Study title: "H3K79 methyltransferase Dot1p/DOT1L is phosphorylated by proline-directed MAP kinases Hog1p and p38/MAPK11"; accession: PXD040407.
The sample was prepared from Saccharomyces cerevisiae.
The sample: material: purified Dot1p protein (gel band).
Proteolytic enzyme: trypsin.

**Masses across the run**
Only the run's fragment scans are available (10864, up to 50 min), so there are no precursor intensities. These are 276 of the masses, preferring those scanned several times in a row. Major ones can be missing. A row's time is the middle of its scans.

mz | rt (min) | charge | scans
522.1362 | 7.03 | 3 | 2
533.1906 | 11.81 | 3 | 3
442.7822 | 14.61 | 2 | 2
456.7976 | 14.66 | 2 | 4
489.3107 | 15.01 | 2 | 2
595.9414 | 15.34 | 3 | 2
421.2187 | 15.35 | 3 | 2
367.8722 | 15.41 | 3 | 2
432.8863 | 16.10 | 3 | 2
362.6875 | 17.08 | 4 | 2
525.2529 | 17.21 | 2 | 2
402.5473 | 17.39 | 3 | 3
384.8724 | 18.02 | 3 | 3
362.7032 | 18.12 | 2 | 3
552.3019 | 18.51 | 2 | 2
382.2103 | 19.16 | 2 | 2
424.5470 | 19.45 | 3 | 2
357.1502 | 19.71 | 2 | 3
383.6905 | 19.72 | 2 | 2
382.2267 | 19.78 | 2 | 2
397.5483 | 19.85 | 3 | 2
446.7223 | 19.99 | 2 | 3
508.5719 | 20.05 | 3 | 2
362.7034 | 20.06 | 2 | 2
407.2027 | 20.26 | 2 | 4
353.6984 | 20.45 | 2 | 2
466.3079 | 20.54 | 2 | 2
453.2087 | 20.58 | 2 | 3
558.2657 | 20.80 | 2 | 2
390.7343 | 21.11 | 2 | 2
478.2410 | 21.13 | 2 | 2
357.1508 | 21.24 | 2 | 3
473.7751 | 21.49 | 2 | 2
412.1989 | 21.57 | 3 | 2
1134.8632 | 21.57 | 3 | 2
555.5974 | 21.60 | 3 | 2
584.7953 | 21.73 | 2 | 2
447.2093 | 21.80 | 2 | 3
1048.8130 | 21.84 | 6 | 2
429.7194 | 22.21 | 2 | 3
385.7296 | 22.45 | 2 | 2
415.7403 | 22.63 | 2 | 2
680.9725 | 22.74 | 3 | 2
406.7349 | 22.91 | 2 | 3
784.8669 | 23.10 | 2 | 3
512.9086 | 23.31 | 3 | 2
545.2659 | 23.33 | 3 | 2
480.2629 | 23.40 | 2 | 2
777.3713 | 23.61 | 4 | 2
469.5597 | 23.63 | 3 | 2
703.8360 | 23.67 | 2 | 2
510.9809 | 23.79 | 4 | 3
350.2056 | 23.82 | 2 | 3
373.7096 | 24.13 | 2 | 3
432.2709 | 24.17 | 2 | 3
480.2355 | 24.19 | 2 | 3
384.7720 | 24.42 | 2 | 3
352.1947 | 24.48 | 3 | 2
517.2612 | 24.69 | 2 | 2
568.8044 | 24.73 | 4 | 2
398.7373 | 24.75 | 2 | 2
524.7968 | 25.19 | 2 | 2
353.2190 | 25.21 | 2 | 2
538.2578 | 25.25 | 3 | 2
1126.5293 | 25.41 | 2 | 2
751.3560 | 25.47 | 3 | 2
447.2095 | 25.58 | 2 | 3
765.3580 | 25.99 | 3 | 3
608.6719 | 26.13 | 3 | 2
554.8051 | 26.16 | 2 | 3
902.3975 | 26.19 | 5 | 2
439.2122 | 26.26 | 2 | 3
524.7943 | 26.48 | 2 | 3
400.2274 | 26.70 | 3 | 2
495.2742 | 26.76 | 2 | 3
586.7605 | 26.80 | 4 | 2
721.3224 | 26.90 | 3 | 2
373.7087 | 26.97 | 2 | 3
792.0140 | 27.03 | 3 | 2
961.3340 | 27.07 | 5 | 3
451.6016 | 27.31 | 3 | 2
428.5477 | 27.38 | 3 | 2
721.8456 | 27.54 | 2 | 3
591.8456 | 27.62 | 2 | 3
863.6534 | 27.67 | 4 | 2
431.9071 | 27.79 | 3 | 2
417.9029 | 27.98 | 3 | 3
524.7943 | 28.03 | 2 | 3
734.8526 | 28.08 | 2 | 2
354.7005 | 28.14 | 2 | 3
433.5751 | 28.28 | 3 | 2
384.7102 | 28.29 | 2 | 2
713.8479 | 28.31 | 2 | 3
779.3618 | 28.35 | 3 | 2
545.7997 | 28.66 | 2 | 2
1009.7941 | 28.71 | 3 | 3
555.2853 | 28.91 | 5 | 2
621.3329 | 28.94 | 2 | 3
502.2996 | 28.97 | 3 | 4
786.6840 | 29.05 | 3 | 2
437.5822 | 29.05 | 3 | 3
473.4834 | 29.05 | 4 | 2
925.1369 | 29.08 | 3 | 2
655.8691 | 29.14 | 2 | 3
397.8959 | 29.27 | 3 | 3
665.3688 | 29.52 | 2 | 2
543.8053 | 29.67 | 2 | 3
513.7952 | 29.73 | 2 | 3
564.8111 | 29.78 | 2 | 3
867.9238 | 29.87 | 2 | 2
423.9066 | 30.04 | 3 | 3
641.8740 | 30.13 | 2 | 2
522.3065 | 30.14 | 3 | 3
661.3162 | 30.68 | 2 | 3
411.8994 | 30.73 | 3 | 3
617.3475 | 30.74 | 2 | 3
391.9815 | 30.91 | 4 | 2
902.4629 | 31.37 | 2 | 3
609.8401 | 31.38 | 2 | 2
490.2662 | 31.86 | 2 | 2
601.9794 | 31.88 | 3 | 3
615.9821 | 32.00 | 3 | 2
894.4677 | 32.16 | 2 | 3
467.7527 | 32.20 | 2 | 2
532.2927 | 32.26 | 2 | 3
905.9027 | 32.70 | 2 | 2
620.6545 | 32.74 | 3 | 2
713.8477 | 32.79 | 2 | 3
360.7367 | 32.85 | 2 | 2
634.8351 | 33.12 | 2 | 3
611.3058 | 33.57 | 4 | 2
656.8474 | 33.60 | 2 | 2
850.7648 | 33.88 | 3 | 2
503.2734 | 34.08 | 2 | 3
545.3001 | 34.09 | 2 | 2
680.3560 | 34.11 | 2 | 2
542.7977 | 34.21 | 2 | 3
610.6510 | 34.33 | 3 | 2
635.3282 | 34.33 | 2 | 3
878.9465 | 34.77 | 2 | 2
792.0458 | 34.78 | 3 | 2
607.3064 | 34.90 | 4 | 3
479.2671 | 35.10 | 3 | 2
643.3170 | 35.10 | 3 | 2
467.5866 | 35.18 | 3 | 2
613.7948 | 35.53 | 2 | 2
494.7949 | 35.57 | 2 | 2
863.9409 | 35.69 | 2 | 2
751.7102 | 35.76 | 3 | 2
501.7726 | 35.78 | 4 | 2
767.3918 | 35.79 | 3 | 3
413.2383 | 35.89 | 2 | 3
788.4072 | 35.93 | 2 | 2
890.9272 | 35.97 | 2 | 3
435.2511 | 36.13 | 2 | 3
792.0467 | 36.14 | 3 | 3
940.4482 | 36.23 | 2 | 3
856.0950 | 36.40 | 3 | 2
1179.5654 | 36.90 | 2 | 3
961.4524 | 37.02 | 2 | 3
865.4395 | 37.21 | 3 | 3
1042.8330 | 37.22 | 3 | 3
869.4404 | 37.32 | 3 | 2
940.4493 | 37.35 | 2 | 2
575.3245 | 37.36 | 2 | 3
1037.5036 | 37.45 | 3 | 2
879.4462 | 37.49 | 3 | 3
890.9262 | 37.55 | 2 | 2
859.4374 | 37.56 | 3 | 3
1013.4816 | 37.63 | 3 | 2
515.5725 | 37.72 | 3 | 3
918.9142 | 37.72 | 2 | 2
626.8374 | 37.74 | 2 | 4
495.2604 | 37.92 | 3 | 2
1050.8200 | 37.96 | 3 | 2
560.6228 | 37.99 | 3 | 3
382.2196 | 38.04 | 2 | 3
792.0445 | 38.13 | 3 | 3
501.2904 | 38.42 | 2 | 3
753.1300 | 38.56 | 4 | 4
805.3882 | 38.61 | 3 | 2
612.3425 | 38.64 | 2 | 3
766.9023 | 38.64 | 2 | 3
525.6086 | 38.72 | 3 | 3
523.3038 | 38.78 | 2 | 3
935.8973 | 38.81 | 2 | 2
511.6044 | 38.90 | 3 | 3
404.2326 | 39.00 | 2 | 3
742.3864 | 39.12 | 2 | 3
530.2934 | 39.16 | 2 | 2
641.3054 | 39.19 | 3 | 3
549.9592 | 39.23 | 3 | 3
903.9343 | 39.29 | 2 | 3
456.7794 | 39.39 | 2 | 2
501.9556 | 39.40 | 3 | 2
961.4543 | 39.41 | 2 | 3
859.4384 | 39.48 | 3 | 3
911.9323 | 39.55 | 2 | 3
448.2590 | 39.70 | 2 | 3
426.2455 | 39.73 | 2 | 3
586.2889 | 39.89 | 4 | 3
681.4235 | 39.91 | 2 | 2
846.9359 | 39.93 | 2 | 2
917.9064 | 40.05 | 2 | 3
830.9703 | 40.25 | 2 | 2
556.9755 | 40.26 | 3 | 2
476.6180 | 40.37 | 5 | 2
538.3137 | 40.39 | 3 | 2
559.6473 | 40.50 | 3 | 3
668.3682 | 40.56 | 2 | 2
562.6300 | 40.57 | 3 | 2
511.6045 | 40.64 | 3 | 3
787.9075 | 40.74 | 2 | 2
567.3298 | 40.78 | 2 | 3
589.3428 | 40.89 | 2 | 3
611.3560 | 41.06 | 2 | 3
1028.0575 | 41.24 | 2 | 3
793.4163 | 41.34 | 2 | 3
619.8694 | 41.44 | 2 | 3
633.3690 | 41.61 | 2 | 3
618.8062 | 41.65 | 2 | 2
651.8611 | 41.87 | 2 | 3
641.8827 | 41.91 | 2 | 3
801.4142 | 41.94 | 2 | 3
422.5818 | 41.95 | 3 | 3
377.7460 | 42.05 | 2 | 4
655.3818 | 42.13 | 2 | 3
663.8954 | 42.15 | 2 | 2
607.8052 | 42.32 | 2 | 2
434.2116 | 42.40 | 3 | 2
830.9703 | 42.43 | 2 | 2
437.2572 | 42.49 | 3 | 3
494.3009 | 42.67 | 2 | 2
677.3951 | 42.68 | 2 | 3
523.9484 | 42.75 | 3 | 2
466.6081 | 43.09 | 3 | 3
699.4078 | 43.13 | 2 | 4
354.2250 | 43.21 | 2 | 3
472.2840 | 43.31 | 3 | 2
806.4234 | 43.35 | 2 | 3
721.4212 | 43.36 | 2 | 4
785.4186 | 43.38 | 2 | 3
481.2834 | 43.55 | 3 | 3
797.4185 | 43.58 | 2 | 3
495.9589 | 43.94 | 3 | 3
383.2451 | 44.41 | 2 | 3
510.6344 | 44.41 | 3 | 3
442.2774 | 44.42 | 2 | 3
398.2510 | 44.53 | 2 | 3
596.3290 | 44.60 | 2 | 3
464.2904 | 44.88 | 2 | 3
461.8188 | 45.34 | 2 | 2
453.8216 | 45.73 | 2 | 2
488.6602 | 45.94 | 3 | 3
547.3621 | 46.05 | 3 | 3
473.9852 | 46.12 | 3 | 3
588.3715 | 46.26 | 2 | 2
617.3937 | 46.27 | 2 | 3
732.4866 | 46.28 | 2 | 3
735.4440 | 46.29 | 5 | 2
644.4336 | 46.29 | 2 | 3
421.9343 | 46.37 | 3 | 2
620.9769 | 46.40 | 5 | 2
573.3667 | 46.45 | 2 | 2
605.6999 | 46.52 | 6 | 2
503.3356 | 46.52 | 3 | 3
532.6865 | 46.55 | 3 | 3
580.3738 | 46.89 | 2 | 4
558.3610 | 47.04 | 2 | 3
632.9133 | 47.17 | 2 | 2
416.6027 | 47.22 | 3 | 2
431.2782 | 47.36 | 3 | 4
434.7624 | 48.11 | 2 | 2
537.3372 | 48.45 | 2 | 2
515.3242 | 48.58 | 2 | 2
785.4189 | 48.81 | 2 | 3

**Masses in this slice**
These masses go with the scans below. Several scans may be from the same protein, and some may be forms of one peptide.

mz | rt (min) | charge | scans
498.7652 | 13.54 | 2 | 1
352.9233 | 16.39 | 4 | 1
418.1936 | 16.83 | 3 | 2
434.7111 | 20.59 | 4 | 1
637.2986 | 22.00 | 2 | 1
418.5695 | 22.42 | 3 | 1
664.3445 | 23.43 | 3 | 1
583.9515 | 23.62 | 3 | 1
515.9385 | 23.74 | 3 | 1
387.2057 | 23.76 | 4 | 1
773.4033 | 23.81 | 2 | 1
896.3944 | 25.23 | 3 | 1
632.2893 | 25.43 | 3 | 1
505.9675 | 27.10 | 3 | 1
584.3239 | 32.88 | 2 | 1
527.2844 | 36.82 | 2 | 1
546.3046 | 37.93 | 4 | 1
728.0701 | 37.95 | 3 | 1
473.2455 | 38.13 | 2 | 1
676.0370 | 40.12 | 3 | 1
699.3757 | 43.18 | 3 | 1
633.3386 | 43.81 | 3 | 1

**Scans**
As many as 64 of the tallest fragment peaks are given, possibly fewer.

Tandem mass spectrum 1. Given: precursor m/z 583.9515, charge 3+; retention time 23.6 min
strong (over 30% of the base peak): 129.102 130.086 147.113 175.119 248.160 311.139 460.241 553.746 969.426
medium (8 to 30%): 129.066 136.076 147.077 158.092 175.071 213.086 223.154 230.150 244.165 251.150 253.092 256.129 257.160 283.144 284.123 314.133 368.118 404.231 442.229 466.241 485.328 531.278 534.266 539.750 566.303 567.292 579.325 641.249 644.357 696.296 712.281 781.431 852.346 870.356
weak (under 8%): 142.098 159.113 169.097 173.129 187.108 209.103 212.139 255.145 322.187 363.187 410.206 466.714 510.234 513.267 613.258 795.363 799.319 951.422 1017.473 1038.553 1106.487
Candidate: SSVDDHASAVHIAPDTK, probability 99%
Protein: Oxysterol-binding protein homolog 3 (OSH3, P38713)
Annotated peaks:
129.102  y(1)-H2O
130.086  y(1)-NH3
147.077  a(2)
147.113  y(1)
159.113  SV-CO internal
169.097  AP internal
175.071  b(2)
187.108  SV internal
209.103  HA internal
213.086  PD internal
223.154  HI-CO internal
230.150  y(2)-H2O
248.160  y(2)
251.150  HI internal
253.092  DH internal
256.129  b(3)-H2O
284.123  APD internal
314.133  PDT internal
322.187  HIA internal
363.187  y(3)
368.118  DDH internal
442.229  y(4)-H2O
460.241  y(4)
513.267  y(5)-H2O
531.278  y(5)
553.746  b(11)++
613.258  a(6)
641.249  b(6)
644.357  y(6)
712.281  b(7)
799.319  b(8)
852.346  b(9)-H2O
870.356  b(9)
951.422  b(10)-H2O
969.426  b(10)
1038.553  y(10)
1106.487  b(11)

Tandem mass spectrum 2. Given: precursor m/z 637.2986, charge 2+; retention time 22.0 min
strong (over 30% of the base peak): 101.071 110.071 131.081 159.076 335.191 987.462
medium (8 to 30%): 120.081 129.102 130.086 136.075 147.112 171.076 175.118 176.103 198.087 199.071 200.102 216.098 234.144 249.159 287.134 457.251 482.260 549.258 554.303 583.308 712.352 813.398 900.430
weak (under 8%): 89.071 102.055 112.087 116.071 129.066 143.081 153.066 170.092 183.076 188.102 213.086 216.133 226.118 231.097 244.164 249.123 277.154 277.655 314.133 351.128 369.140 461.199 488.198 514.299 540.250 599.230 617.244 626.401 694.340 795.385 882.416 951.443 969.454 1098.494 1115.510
Candidate: SAQSSTETFTSK, probability 99%
Protein: Oxysterol-binding protein homolog 3 (OSH3, P38713)
Annotated peaks:
101.071  Imm-Q
102.055  Imm-E
120.081  Imm-F
129.102  y(1)-H2O
130.086  y(1)-NH3
131.081  a(2)
147.112  y(1)
159.076  b(2)
188.102  QS-CO internal
198.087  QS-H2O internal
200.102  AQ internal
213.086  TE-H2O internal
216.098  QS internal
216.133  y(2)-H2O
231.097  TE internal
234.144  y(2)
249.123  TF internal
287.134  b(3)
335.191  y(3)
461.199  b(5)
482.260  y(4)
549.258  y(10)-H2O++
583.308  y(5)
694.340  y(6)-H2O
712.352  y(6)
795.385  y(7)-H2O
813.398  y(7)
882.416  y(8)-H2O
900.430  y(8)
969.454  y(9)-H2O
987.462  y(9)
1098.494  y(10)-NH3
1115.510  y(10)

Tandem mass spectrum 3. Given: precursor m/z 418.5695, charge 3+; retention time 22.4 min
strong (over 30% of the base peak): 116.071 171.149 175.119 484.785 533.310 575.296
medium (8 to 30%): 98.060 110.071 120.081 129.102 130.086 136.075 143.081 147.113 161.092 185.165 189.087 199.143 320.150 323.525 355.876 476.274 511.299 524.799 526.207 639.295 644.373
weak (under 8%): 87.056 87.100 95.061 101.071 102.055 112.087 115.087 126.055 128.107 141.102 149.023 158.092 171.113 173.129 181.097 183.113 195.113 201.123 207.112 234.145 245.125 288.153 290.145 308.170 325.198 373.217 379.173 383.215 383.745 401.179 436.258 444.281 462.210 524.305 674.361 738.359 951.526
Candidate: STPPARPTALSR, probability 90%
Protein: Oxysterol-binding protein homolog 3 (OSH3, P38713)
Annotated peaks:
112.087  Imm-R-NH3
158.092  y(1)-NH3
161.092  a(2)
175.119  y(1)
189.087  b(2)
245.125  y(2)-NH3
323.525  y(9)+++
325.198  PAR internal
355.876  y(10)+++
436.258  y(8)++
476.274  y(9)-NH3++
484.785  y(9)++
524.305  y(10)-H2O++
524.799  y(10)-NH3++
533.310  y(10)++
644.373  y(6)

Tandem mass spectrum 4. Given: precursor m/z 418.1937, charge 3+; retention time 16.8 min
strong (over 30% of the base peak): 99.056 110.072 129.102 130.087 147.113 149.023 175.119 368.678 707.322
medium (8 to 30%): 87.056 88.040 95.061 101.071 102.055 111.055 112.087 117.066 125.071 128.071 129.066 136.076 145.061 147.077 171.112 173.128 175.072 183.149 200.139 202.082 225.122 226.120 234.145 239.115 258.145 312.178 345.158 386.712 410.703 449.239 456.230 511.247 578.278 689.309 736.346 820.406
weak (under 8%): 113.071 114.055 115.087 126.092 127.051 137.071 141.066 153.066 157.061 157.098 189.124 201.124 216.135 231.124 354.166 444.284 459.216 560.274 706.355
Candidate: GSSSNIEEHHR, probability 99%
Protein: Oxysterol-binding protein homolog 3 (OSH3, P38713)
Annotated peaks:
87.056  Imm-N
102.055  Imm-E
110.072  Imm-H
112.087  Imm-R-NH3
117.066  a(2)
127.051  b(2)-H2O
145.061  b(2)
175.119  y(1)
225.122  y(3)++
312.178  y(2)
345.158  y(5)-H2O++
354.166  y(5)++
410.703  y(6)++
449.239  y(3)
459.216  y(7)-NH3++
511.247  y(8)++
560.274  y(4)-H2O
578.278  y(4)
689.309  y(5)-H2O
707.322  y(5)
820.406  y(6)

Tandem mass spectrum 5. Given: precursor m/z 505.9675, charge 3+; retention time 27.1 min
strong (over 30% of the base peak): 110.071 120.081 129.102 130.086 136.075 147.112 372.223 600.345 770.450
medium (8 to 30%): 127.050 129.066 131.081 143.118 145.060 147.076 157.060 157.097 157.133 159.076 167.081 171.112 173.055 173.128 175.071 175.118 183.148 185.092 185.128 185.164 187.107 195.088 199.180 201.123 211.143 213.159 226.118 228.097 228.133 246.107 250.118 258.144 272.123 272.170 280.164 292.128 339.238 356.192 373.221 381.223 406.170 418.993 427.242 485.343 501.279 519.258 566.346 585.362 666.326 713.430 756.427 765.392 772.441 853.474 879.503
Candidate: GDVINYQIKPLKK, probability 90%
Protein: Oxysterol-binding protein homolog 3 (OSH3, P38713)
Annotated peaks:
129.102  y(1)-H2O
130.086  y(1)-NH3
136.075  Imm-Y
145.060  a(2)
147.112  y(1)
173.055  b(2)
272.123  b(3)
485.343  y(4)
566.346  y(9)++

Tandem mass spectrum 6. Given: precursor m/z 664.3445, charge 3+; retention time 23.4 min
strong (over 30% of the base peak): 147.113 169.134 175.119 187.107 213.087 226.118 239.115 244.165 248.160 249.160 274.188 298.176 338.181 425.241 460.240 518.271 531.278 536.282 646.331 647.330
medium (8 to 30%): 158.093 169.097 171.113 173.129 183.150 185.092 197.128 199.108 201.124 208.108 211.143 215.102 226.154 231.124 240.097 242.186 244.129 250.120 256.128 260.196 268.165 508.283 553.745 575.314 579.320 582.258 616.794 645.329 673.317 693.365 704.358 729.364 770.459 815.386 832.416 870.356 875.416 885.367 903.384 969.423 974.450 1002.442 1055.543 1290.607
Relative to scan 1, the neutral mass is about 241.18 Da heavier. The peaks in common include that scan's y(1), y(2), y(4) and y(5).
Candidate: LKSSVDDHASAVHIAPDTK, probability 55%
Protein: Oxysterol-binding protein homolog 3 (OSH3, P38713), if the peptide is right
Annotated peaks:
147.113  y(1)
242.186  b(2)
248.160  y(2)
249.160  b(5)-H2O++
460.240  y(4)
531.278  y(5)
875.416  y(17)++

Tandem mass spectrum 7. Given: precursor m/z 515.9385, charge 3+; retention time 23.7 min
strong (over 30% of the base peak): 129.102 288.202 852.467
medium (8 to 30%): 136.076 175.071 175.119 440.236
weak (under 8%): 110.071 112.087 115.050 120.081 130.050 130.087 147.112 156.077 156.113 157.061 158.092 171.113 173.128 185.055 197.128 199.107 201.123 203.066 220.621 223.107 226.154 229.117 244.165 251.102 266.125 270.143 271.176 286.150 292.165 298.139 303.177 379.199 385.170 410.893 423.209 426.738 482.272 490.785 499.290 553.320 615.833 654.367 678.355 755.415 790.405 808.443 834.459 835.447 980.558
Candidate: DSLSYKPTTLHQR, probability 99%
Protein: Oxysterol-binding protein homolog 3 (OSH3, P38713)
Annotated peaks:
110.071  Imm-H
112.087  Imm-R-NH3
136.076  Imm-Y
158.092  y(1)-NH3
171.113  PT-CO internal
173.128  SL-CO internal
175.071  a(2)
175.119  y(1)
185.055  b(2)-H2O
199.107  PT internal
201.123  SL internal
203.066  b(2)
220.621  y(3)++
223.107  SY-CO internal
226.154  KP internal
251.102  SY internal
266.125  HQ internal
286.150  y(2)-NH3
292.165  YK internal
298.139  b(3)-H2O
303.177  y(2)
379.199  SYK internal
385.170  b(4)-H2O
410.893  y(10)+++
423.209  y(3)-NH3
426.738  y(7)++
440.236  y(3)
482.272  y(8)-NH3++
490.785  y(8)++
553.320  y(4)
615.833  y(10)++
654.367  y(5)
678.355  PTTLHQ internal
755.415  y(6)
834.459  y(7)-H2O
835.447  y(7)-NH3
852.467  y(7)
980.558  y(8)

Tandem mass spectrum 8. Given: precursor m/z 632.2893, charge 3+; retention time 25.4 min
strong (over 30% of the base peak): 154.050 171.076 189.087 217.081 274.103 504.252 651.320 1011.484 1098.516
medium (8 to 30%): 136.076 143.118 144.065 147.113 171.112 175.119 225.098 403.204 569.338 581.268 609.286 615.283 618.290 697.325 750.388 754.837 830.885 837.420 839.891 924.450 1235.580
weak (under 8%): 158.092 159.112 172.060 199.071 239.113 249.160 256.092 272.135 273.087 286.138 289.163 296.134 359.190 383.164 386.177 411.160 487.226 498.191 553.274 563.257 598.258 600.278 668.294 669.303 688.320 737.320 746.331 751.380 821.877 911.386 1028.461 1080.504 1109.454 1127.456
Candidate: SEGLN[+0.9840]GTHSSSSVFTNNR, probability 98%
Protein: Oxysterol-binding protein homolog 3 (OSH3, P38713)
Annotated peaks:
143.118  GL-CO internal
158.092  y(1)-NH3
171.112  GL internal
175.119  y(1)
189.087  a(2)
199.071  b(2)-H2O
217.081  b(2)
225.098  HS internal
239.113  TH internal
256.092  b(3)-H2O
272.135  y(2)-NH3
274.103  b(3)
286.138  GLN[+0.9840] internal
289.163  y(2)
296.134  GTH internal
383.164  GTHS internal
386.177  y(3)-NH3
403.204  y(3)
411.160  N[+0.9840]GTH internal
487.226  y(4)-NH3
504.252  y(4)
609.286  y(11)-H2O++
618.290  y(11)++
651.320  y(5)
688.320  y(13)-H2O++
697.325  y(13)++
746.331  y(14)-NH3++
750.388  y(6)
754.837  y(14)++
830.885  y(16)-H2O++
837.420  y(7)
839.891  y(16)++
924.450  y(8)
1011.484  y(9)
1080.504  y(10)-H2O
1098.516  y(10)
1127.456  b(12)-H2O
1235.580  y(11)

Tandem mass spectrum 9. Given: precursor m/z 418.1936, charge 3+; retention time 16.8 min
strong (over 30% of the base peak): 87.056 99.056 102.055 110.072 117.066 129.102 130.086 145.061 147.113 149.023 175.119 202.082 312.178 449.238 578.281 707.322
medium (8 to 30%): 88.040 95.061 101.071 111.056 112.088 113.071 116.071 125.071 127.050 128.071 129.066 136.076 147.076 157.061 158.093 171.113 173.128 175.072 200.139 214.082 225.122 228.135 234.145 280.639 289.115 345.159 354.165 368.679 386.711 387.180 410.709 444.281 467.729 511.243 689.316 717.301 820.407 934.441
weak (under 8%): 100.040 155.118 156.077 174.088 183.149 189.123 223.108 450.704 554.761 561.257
The same precursor as scan 4 and at about the same time. Recurring here: scan 4's y(3), y(3)++, y(4), y(5), y(5)++, y(6), y(6)++ and y(8)++.
Candidate: GSSSNIEEHHR, probability 99%
Protein: Oxysterol-binding protein homolog 3 (OSH3, P38713)
Annotated peaks:
87.056  Imm-N
102.055  Imm-E
110.072  Imm-H
112.088  Imm-R-NH3
117.066  a(2)
127.050  b(2)-H2O
145.061  b(2)
147.076  SS-CO internal
157.061  SS-H2O internal
158.093  y(1)-NH3
174.088  SN-CO internal
175.072  SS internal
175.119  y(1)
200.139  NI-CO internal
202.082  SN internal
214.082  b(3)-H2O
225.122  y(3)++
228.135  NI internal
280.639  y(4)-H2O++
289.115  SSN internal
312.178  y(2)
345.159  y(5)-H2O++
354.165  y(5)++
410.709  y(6)++
449.238  y(3)
467.729  y(7)++
511.243  y(8)++
554.761  y(9)++
561.257  y(4)-NH3
578.281  y(4)
689.316  y(5)-H2O
707.322  y(5)
820.407  y(6)

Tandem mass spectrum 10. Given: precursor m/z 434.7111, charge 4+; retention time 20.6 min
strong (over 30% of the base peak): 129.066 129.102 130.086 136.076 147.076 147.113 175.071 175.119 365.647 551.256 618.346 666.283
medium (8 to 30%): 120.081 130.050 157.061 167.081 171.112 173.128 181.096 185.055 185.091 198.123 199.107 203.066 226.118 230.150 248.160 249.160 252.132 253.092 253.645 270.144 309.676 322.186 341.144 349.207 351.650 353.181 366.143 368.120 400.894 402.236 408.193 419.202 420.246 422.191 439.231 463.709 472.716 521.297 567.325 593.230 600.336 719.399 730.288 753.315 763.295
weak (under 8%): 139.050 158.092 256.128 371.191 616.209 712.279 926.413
Candidate: SSPQDHDHLTPTATTK, probability 99%
Protein: Oxysterol-binding protein homolog 3 (OSH3, P38713)
Annotated peaks:
129.102  y(1)-H2O
130.086  y(1)-NH3
147.076  a(2)
147.113  y(1)
157.061  b(2)-H2O
175.071  b(2)
230.150  y(2)-H2O
248.160  y(2)
252.132  PTA-H2O internal
270.144  PTA internal
309.676  y(6)++
341.144  PQD internal
349.207  y(3)
368.120  DHD internal
371.191  TPTA internal
402.236  y(4)-H2O
420.246  y(4)
521.297  y(5)
593.230  PQDHD internal
600.336  y(6)-H2O
618.346  y(6)
719.399  y(7)
730.288  PQDHDH internal

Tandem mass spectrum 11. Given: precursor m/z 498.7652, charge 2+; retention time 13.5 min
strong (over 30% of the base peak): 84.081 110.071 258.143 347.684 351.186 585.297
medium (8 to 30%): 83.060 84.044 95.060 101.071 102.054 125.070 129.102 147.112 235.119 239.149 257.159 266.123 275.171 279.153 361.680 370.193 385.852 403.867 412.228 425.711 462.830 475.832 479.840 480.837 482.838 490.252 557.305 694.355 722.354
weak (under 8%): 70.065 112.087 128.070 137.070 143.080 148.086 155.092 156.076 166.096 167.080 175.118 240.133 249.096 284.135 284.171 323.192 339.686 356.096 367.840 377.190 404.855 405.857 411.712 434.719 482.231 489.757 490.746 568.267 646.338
Candidate: RGHPHHQK, probability 95%
Protein: Oxysterol-binding protein homolog 3 (OSH3, P38713)
Annotated peaks:
70.065  Imm-P
84.044  Imm-Q-NH3
84.081  Imm-K-NH3
101.071  Imm-Q
110.071  Imm-H
112.087  Imm-R-NH3
129.102  y(1)-H2O
147.112  y(1)
235.119  HP internal
257.159  y(2)-H2O
258.143  y(2)-NH3
266.123  HQ internal
275.171  y(2)
323.192  a(3)
351.186  b(3)
361.680  b(6)++
412.228  y(3)
425.711  b(7)++
489.757  p-H2O++
490.252  p-NH3++
557.305  a(5)
568.267  b(5)-NH3
585.297  b(5)
646.338  y(5)
722.354  b(6)

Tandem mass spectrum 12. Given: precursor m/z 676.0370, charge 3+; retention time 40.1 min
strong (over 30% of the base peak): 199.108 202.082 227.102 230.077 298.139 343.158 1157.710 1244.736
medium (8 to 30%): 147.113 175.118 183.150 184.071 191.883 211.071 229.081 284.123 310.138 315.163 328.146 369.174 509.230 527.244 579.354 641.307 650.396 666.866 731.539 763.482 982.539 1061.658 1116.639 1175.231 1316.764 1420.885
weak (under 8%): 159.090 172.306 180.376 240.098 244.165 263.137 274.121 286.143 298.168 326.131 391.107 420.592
Candidate: NDIPEAAASPPSLLSFLRK, probability 90%
Protein: Oxysterol-binding protein homolog 3 (OSH3, P38713)
Annotated peaks:
147.113  y(1)
199.108  PE-CO internal
202.082  a(2)
227.102  PE internal
230.077  b(2)
298.139  PEA internal
315.163  a(3)
326.131  b(3)-NH3
343.158  b(3)
369.174  PEAA internal
527.244  PEAAAS internal
579.354  y(10)++
650.396  y(5)
763.482  y(6)
1157.710  y(10)
1244.736  y(11)

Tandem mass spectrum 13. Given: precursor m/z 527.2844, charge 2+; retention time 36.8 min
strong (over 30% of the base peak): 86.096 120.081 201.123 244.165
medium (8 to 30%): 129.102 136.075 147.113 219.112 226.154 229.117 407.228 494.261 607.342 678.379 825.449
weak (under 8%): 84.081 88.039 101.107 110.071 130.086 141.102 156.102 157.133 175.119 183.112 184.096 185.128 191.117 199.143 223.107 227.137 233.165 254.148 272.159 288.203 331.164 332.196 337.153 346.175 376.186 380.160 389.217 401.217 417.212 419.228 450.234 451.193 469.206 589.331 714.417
Candidate: DLFALSYPK, probability 99%
Protein: Oxysterol-binding protein homolog 3 (OSH3, P38713)
Annotated peaks:
84.081  Imm-K-NH3
86.096  Imm-L/I
88.039  a(1)
101.107  Imm-K
120.081  Imm-F
129.102  y(1)-H2O
130.086  y(1)-NH3
136.075  Imm-Y
147.113  y(1)
157.133  AL-CO internal
185.128  AL internal
191.117  FA-CO internal
201.123  a(2)
219.112  FA internal
226.154  y(2)-H2O
227.137  y(2)-NH3
229.117  b(2)
244.165  y(2)
254.148  ALS-H2O internal
272.159  ALS internal
332.196  LFA internal
376.186  b(3)
389.217  y(3)-H2O
407.228  y(3)
419.228  FALS internal
494.261  y(4)
589.331  y(5)-H2O
607.342  y(5)
678.379  y(6)
825.449  y(7)

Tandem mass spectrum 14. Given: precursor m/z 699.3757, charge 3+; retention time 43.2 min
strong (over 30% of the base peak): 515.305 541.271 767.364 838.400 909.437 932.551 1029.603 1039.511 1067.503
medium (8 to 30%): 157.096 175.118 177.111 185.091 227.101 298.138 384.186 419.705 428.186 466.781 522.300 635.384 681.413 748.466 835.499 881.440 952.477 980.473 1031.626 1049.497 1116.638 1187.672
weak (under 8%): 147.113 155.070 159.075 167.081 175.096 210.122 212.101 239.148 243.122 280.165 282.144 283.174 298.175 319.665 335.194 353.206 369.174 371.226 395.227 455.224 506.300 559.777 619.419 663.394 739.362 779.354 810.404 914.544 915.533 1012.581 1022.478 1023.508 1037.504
Candidate: [+42.0106]-RNDIPEAAASPPSLLSFLR, probability 85%
Protein: Oxysterol-binding protein homolog 3 (OSH3, P38713)
Annotated peaks:
157.096  SP-CO internal
159.075  AS internal
167.081  SP-H2O internal
175.118  y(1)
185.091  SP internal
227.101  PE internal
280.165  PSL-H2O internal
282.144  SPP internal
298.138  PEA internal
298.175  PSL internal
319.665  b(5)++
369.174  PEAA internal
384.186  b(6)++
395.227  PPSL internal
419.705  b(7)++
428.186  b(3)
455.224  b(8)++
466.781  y(8)++
506.300  y(9)-H2O++
515.305  y(9)++
522.300  y(4)
541.271  b(4)
635.384  y(5)
748.466  y(6)
767.364  b(6)
810.404  a(7)
835.499  y(7)
838.400  b(7)
881.440  a(8)
909.437  b(8)
914.544  y(8)-H2O
915.533  y(8)-NH3
932.551  y(8)
952.477  a(9)
980.473  b(9)
1012.581  y(9)-NH3
1029.603  y(9)
1039.511  a(10)
1049.497  b(10)-H2O
1067.503  b(10)
1116.638  y(10)
1187.672  y(11)

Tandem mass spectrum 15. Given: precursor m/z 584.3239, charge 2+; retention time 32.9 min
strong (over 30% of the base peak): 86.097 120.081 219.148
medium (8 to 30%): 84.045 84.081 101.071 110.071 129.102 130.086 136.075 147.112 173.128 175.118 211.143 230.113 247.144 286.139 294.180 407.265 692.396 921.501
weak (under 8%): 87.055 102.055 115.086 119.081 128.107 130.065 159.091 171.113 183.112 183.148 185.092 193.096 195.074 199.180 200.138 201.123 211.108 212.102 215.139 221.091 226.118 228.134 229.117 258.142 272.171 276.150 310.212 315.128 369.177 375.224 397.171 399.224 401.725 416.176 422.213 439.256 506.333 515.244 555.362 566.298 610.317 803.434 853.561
Candidate: FVTQGEVLFK, probability 99%
Protein: Oxysterol-binding protein homolog 3 (OSH3, P38713)
Annotated peaks:
84.045  Imm-E-H2O
84.081  Imm-K-NH3
86.097  Imm-L/I
101.071  Imm-Q
102.055  Imm-E
120.081  Imm-F
129.102  y(1)-H2O
130.086  y(1)-NH3
147.112  y(1)
173.128  VT-CO internal
183.112  VT-H2O internal
201.123  VT internal
211.108  EV-H2O internal
212.102  TQ-H2O internal
219.148  a(2)
229.117  EV internal
230.113  TQ internal
247.144  b(2)
286.139  GEV internal
294.180  y(2)
315.128  QGE internal
399.224  GEVL internal
401.725  y(7)-H2O++
407.265  y(3)
416.176  TQGE internal
506.333  y(4)
692.396  y(6)
803.434  y(7)-NH3
921.501  y(8)

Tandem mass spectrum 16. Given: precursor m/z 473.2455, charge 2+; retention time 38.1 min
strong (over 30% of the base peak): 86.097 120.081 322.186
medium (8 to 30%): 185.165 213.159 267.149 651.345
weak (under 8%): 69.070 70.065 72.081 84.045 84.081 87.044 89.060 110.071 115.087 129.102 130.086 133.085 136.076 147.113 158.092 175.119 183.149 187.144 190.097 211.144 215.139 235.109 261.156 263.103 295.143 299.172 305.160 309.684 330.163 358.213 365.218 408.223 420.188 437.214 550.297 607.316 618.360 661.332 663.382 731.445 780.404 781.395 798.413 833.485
Candidate: FFTLDFR, probability 99%
Protein: Oxysterol-binding protein homolog 3 (OSH3, P38713)
Annotated peaks:
86.097  Imm-L/I
120.081  Imm-F
158.092  y(1)-NH3
175.119  y(1)
187.144  TL-CO internal
215.139  TL internal
235.109  DF-CO internal
263.103  DF internal
267.149  a(2)
295.143  b(2)
305.160  y(2)-NH3
322.186  y(2)
330.163  TLD internal
420.188  y(3)-NH3
437.214  y(3)
550.297  y(4)
651.345  y(5)
780.404  y(6)-H2O
798.413  y(6)

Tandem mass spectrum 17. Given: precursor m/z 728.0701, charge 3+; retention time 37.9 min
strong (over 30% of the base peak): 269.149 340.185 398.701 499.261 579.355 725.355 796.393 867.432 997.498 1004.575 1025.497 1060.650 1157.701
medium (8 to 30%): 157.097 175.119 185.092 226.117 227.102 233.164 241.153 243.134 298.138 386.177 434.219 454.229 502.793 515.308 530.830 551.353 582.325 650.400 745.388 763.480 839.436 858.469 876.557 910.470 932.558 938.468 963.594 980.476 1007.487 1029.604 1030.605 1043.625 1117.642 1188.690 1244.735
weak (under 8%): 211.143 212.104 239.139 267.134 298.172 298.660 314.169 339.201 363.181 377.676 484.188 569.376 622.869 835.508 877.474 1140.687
Relative to scan 12, this peptide measures about 156.10 Da heavier. The peaks in common include scan 12's y(5), y(6), y(10), y(10)++ and y(11). Shifted by that mass: scan 12's b(2) to 386.177 (b(3) here), b(3) to 499.261 (b(4) here).
Candidate: RNDIPEAAASPPSLLSFLRK, probability 99%
Protein: Oxysterol-binding protein homolog 3 (OSH3, P38713)
Annotated peaks:
157.097  SP-CO internal
185.092  SP internal
211.143  IP internal
227.102  PE internal
298.138  PEA internal
298.660  b(5)++
340.185  IPE internal
363.181  b(6)++
386.177  b(3)
398.701  b(7)++
434.219  b(8)++
499.261  b(4)
530.830  y(9)++
579.355  y(10)++
622.869  y(11)++
650.400  y(5)
725.355  b(6)
763.480  y(6)
796.393  b(7)
839.436  a(8)
867.432  b(8)
876.557  y(7)
910.470  a(9)
938.468  b(9)
963.594  y(8)
997.498  a(10)
1007.487  b(10)-H2O
1025.497  b(10)
1043.625  y(9)-NH3
1060.650  y(9)
1140.687  y(10)-NH3
1157.701  y(10)
1244.735  y(11)

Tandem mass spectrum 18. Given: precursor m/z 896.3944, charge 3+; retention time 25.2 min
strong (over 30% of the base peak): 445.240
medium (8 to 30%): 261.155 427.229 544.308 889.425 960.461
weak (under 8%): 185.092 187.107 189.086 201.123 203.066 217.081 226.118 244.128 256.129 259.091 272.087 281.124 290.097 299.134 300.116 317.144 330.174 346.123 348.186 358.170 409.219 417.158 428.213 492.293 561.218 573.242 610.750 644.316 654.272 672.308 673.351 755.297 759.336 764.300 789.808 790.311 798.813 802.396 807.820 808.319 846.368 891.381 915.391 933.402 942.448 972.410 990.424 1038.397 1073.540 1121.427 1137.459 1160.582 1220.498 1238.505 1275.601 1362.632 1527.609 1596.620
Candidate: VSSFNHSSSGM[+15.9949]TSSDSLASEEVPSNK, probability 99%
Protein: Oxysterol-binding protein homolog 3 (OSH3, P38713)
Annotated peaks:
185.092  PS internal
187.107  b(2)
189.086  TS internal
201.123  SL internal
203.066  SD internal
217.081  SE internal
244.128  y(2)-NH3
256.129  b(3)-H2O
259.091  EE internal
261.155  y(2)
272.087  SSD-H2O internal
281.124  PSN-H2O internal
290.097  SSD internal
299.134  PSN internal
330.174  y(3)-H2O
346.123  SEE internal
348.186  y(3)
417.158  ASEE internal
427.229  y(4)-H2O
428.213  y(4)-NH3
445.240  y(4)
544.308  y(5)
610.750  b(12)-H2O++
644.316  a(6)
654.272  b(13)-H2O++
672.308  b(6)
673.351  y(6)
755.297  b(15)-H2O++
759.336  b(7)
764.300  b(15)++
798.813  b(16)-H2O++
802.396  y(7)
807.820  b(16)++
808.319  b(16)++ 13C
846.368  b(8)
889.425  y(8)
915.391  b(9)-H2O
933.402  b(9)
942.448  y(9)-H2O
960.461  y(9)
972.410  b(10)-H2O
990.424  b(10)
1073.540  y(10)
1137.459  b(11)
1160.582  y(11)
1220.498  b(12)-H2O
1238.505  b(12)
1275.601  y(12)
1362.632  y(13)
1527.609  b(15)
1596.620  b(16)-H2O

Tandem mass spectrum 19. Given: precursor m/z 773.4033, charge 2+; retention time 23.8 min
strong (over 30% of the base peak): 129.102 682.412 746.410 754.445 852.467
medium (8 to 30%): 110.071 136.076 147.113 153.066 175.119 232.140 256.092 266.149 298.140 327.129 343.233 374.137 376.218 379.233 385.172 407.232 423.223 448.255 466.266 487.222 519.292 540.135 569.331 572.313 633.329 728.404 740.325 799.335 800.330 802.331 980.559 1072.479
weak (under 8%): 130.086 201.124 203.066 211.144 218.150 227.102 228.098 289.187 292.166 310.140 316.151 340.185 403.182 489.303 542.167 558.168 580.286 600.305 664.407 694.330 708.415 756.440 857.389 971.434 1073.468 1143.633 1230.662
Same neutral mass as scan 7, at another charge and at about the same time. Shared peaks include that scan's b(2), y(1), y(7) and y(8).
Candidate: DSLSYKPTTLHQR, probability 99%
Protein: Oxysterol-binding protein homolog 3 (OSH3, P38713)
Annotated peaks:
110.071  Imm-H
136.076  Imm-Y
175.119  y(1)
203.066  b(2)
298.140  b(3)-H2O
316.151  b(3)
385.172  b(4)-H2O
403.182  b(4)
572.313  y(9)++
694.330  b(6)
852.467  y(7)
980.559  y(8)
1143.633  y(9)
1230.662  y(10)

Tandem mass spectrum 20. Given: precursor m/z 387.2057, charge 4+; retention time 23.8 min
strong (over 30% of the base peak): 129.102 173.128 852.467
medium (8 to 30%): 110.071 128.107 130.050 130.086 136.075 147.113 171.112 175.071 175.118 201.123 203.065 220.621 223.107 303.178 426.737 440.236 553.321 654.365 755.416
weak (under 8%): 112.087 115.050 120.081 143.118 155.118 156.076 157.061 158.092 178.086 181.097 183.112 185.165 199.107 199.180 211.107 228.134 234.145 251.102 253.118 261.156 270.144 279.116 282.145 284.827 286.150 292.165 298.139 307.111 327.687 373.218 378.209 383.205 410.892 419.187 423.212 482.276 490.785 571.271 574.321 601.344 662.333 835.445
The same neutral mass as scan 7, at another charge and at about the same time. Recurring here: scan 7's y(3)++, y(4), y(5), y(6), y(7), y(7)++, y(8)++ and y(10)+++.
Candidate: DSLSYKPTTLHQR, probability 99%
Protein: Oxysterol-binding protein homolog 3 (OSH3, P38713)
Annotated peaks:
110.071  Imm-H
112.087  Imm-R-NH3
136.075  Imm-Y
158.092  y(1)-NH3
171.112  PT-CO internal
173.128  SL-CO internal
175.071  a(2)
175.118  y(1)
181.097  PT-H2O internal
183.112  SL-H2O internal
199.107  PT internal
201.123  SL internal
203.065  b(2)
220.621  y(3)++
223.107  SY-CO internal
251.102  SY internal
284.827  y(7)+++
286.150  y(2)-NH3
292.165  YK internal
298.139  b(3)-H2O
303.178  y(2)
327.687  y(5)++
378.209  y(6)++
410.892  y(10)+++
423.212  y(3)-NH3
426.737  y(7)++
440.236  y(3)
482.276  y(8)-NH3++
490.785  y(8)++
553.321  y(4)
654.365  y(5)
755.416  y(6)
835.445  y(7)-NH3
852.467  y(7)

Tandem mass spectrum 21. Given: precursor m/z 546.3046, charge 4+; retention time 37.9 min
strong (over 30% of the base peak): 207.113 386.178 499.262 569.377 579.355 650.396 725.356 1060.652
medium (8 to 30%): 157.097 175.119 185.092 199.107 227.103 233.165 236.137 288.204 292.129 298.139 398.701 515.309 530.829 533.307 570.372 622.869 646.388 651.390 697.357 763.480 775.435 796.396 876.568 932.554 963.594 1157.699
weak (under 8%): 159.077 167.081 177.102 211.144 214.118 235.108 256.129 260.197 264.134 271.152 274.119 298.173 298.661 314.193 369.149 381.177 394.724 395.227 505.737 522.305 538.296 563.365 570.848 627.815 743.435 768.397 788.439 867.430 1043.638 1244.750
Same neutral mass as scan 17, at another charge and at about the same time. The peaks in common include scan 17's y(7), y(8), y(9), y(9)++, y(10), y(10)++, y(11) and y(11)++.
Candidate: RNDIPEAAASPPSLLSFLRK, probability 99%
Protein: Oxysterol-binding protein homolog 3 (OSH3, P38713)
Annotated peaks:
157.097  SP-CO internal
159.077  AS internal
167.081  SP-H2O internal
185.092  SP internal
199.107  PE-CO internal
207.113  SF-CO internal
211.144  IP internal
214.118  AAA internal
227.103  PE internal
235.108  SF internal
256.129  ASP internal
271.152  b(2)
298.139  PEA internal
298.661  b(5)++
369.149  b(3)-NH3
386.178  b(3)
395.227  PPSL internal
398.701  b(7)++
499.262  b(4)
530.829  y(9)++
563.365  y(4)
570.848  y(10)-NH3++
579.355  y(10)++
622.869  y(11)++
650.396  y(5)
697.357  a(6)
725.356  b(6)
763.480  y(6)
768.397  a(7)
796.396  b(7)
867.430  b(8)
876.568  y(7)
963.594  y(8)
1060.652  y(9)
1157.699  y(10)
1244.750  y(11)

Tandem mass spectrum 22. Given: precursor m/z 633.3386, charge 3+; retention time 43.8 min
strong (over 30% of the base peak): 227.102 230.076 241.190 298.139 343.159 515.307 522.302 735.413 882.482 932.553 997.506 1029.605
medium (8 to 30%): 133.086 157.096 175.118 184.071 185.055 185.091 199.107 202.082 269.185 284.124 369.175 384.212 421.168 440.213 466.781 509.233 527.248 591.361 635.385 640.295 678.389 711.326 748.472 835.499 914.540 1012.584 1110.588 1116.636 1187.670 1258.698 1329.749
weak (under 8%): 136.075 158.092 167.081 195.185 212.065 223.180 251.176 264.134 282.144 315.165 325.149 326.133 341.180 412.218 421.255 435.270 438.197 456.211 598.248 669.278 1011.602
Relative to scan 12, the neutral mass is about 128.10 Da lighter. Shared peaks include scan 12's b(2) and b(3). Moved by the same mass, divided by the ion's charge: that scan's y(5) to 522.302 (y(4) here), y(6) to 635.385 (y(5) here), y(10) to 1029.605 (y(9) here), y(10)++ to 515.307 (y(9)++ here), y(11) to 1116.636 (y(10) here).
Candidate: NDIPEAAASPPSLLSFLR, probability 99%
Protein: Oxysterol-binding protein homolog 3 (OSH3, P38713)
Annotated peaks:
157.096  SP-CO internal
158.092  y(1)-NH3
167.081  SP-H2O internal
175.118  y(1)
185.091  SP internal
199.107  PE-CO internal
202.082  a(2)
212.065  b(2)-H2O
227.102  PE internal
230.076  b(2)
264.134  SPP-H2O internal
282.144  SPP internal
298.139  PEA internal
315.165  a(3)
325.149  b(3)-H2O
326.133  b(3)-NH3
343.159  b(3)
369.175  PEAA internal
412.218  a(4)
435.270  y(3)
440.213  b(4)
466.781  y(8)++
515.307  y(9)++
522.302  y(4)
635.385  y(5)
640.295  b(6)
711.326  b(7)
748.472  y(6)
835.499  y(7)
914.540  y(8)-H2O
932.553  y(8)
1011.602  y(9)-H2O
1012.584  y(9)-NH3
1029.605  y(9)
1116.636  y(10)
1187.670  y(11)
1329.749  y(13)

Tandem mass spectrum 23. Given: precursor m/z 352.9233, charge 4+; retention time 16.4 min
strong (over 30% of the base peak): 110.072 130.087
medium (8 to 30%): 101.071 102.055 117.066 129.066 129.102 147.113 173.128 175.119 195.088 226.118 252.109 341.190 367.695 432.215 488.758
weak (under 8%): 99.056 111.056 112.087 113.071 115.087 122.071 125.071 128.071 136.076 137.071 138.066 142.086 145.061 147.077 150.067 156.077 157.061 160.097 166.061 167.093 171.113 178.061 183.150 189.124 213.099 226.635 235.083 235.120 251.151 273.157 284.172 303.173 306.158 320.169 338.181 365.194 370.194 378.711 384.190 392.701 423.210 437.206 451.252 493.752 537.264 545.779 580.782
Relative to scan 4, this peptide measures about 156.10 Da heavier. The peaks in common include scan 4's b(2) and y(1). Moved by the same mass, divided by the ion's charge: scan 4's y(3)++ to 303.173 (y(4)++ here), y(5)++ to 432.215 (y(6)++ here), y(6)++ to 488.758 (y(7)++ here).
Candidate: GSSSNIEEHHRR, probability 99%
Protein: Oxysterol-binding protein homolog 3 (OSH3, P38713)
Annotated peaks:
102.055  Imm-E
110.072  Imm-H
112.087  Imm-R-NH3
117.066  a(2)
145.061  b(2)
175.119  y(1)
303.173  y(4)++
367.695  y(5)++
423.210  y(6)-H2O++
432.215  y(6)++
451.252  y(3)-NH3
488.758  y(7)++
537.264  y(8)-NH3++
545.779  y(8)++
580.782  y(9)-NH3++

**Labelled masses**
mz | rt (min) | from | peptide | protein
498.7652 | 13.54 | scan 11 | RGHPHHQK | OSH3
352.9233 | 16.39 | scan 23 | GSSSNIEEHHRR | OSH3
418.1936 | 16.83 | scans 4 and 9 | GSSSNIEEHHR | OSH3
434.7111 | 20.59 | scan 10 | SSPQDHDHLTPTATTK | OSH3
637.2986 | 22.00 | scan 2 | SAQSSTETFTSK | OSH3
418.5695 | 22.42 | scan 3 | STPPARPTALSR | OSH3
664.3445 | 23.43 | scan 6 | LKSSVDDHASAVHIAPDTK (uncertain) | OSH3, if the peptide is right
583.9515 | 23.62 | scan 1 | SSVDDHASAVHIAPDTK | OSH3
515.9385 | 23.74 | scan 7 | DSLSYKPTTLHQR | OSH3
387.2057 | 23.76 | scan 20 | DSLSYKPTTLHQR | OSH3
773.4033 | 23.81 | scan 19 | DSLSYKPTTLHQR | OSH3
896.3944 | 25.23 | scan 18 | VSSFNHSSSGM[+15.9949]TSSDSLASEEVPSNK | OSH3
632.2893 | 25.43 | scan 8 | SEGLN[+0.9840]GTHSSSSVFTNNR | OSH3
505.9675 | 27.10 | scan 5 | GDVINYQIKPLKK | OSH3
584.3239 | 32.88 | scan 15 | FVTQGEVLFK | OSH3
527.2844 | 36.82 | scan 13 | DLFALSYPK | OSH3
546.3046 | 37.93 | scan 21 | RNDIPEAAASPPSLLSFLRK | OSH3
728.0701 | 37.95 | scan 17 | RNDIPEAAASPPSLLSFLRK | OSH3
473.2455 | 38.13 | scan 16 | FFTLDFR | OSH3
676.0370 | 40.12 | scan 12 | NDIPEAAASPPSLLSFLRK | OSH3
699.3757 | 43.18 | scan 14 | [+42.0106]-RNDIPEAAASPPSLLSFLR | OSH3
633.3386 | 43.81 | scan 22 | NDIPEAAASPPSLLSFLR | OSH3

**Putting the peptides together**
- Scans 1, 2, 3, 4, 5, 7, 8, 9, 10, 11, 12, 13, 14, 15, 16, 17, 18, 19, 20, 21, 22 and 23: 18 peptides of Oxysterol-binding protein homolog 3 (OSH3, P38713). These scans cover residues 21-33, 45-61, 75-86, 196-207, 243-249, 343-358, 403-459, 480-489, 595-602, 605-625 and 630-649 of its 996 residues. Scan 6 may belong here too.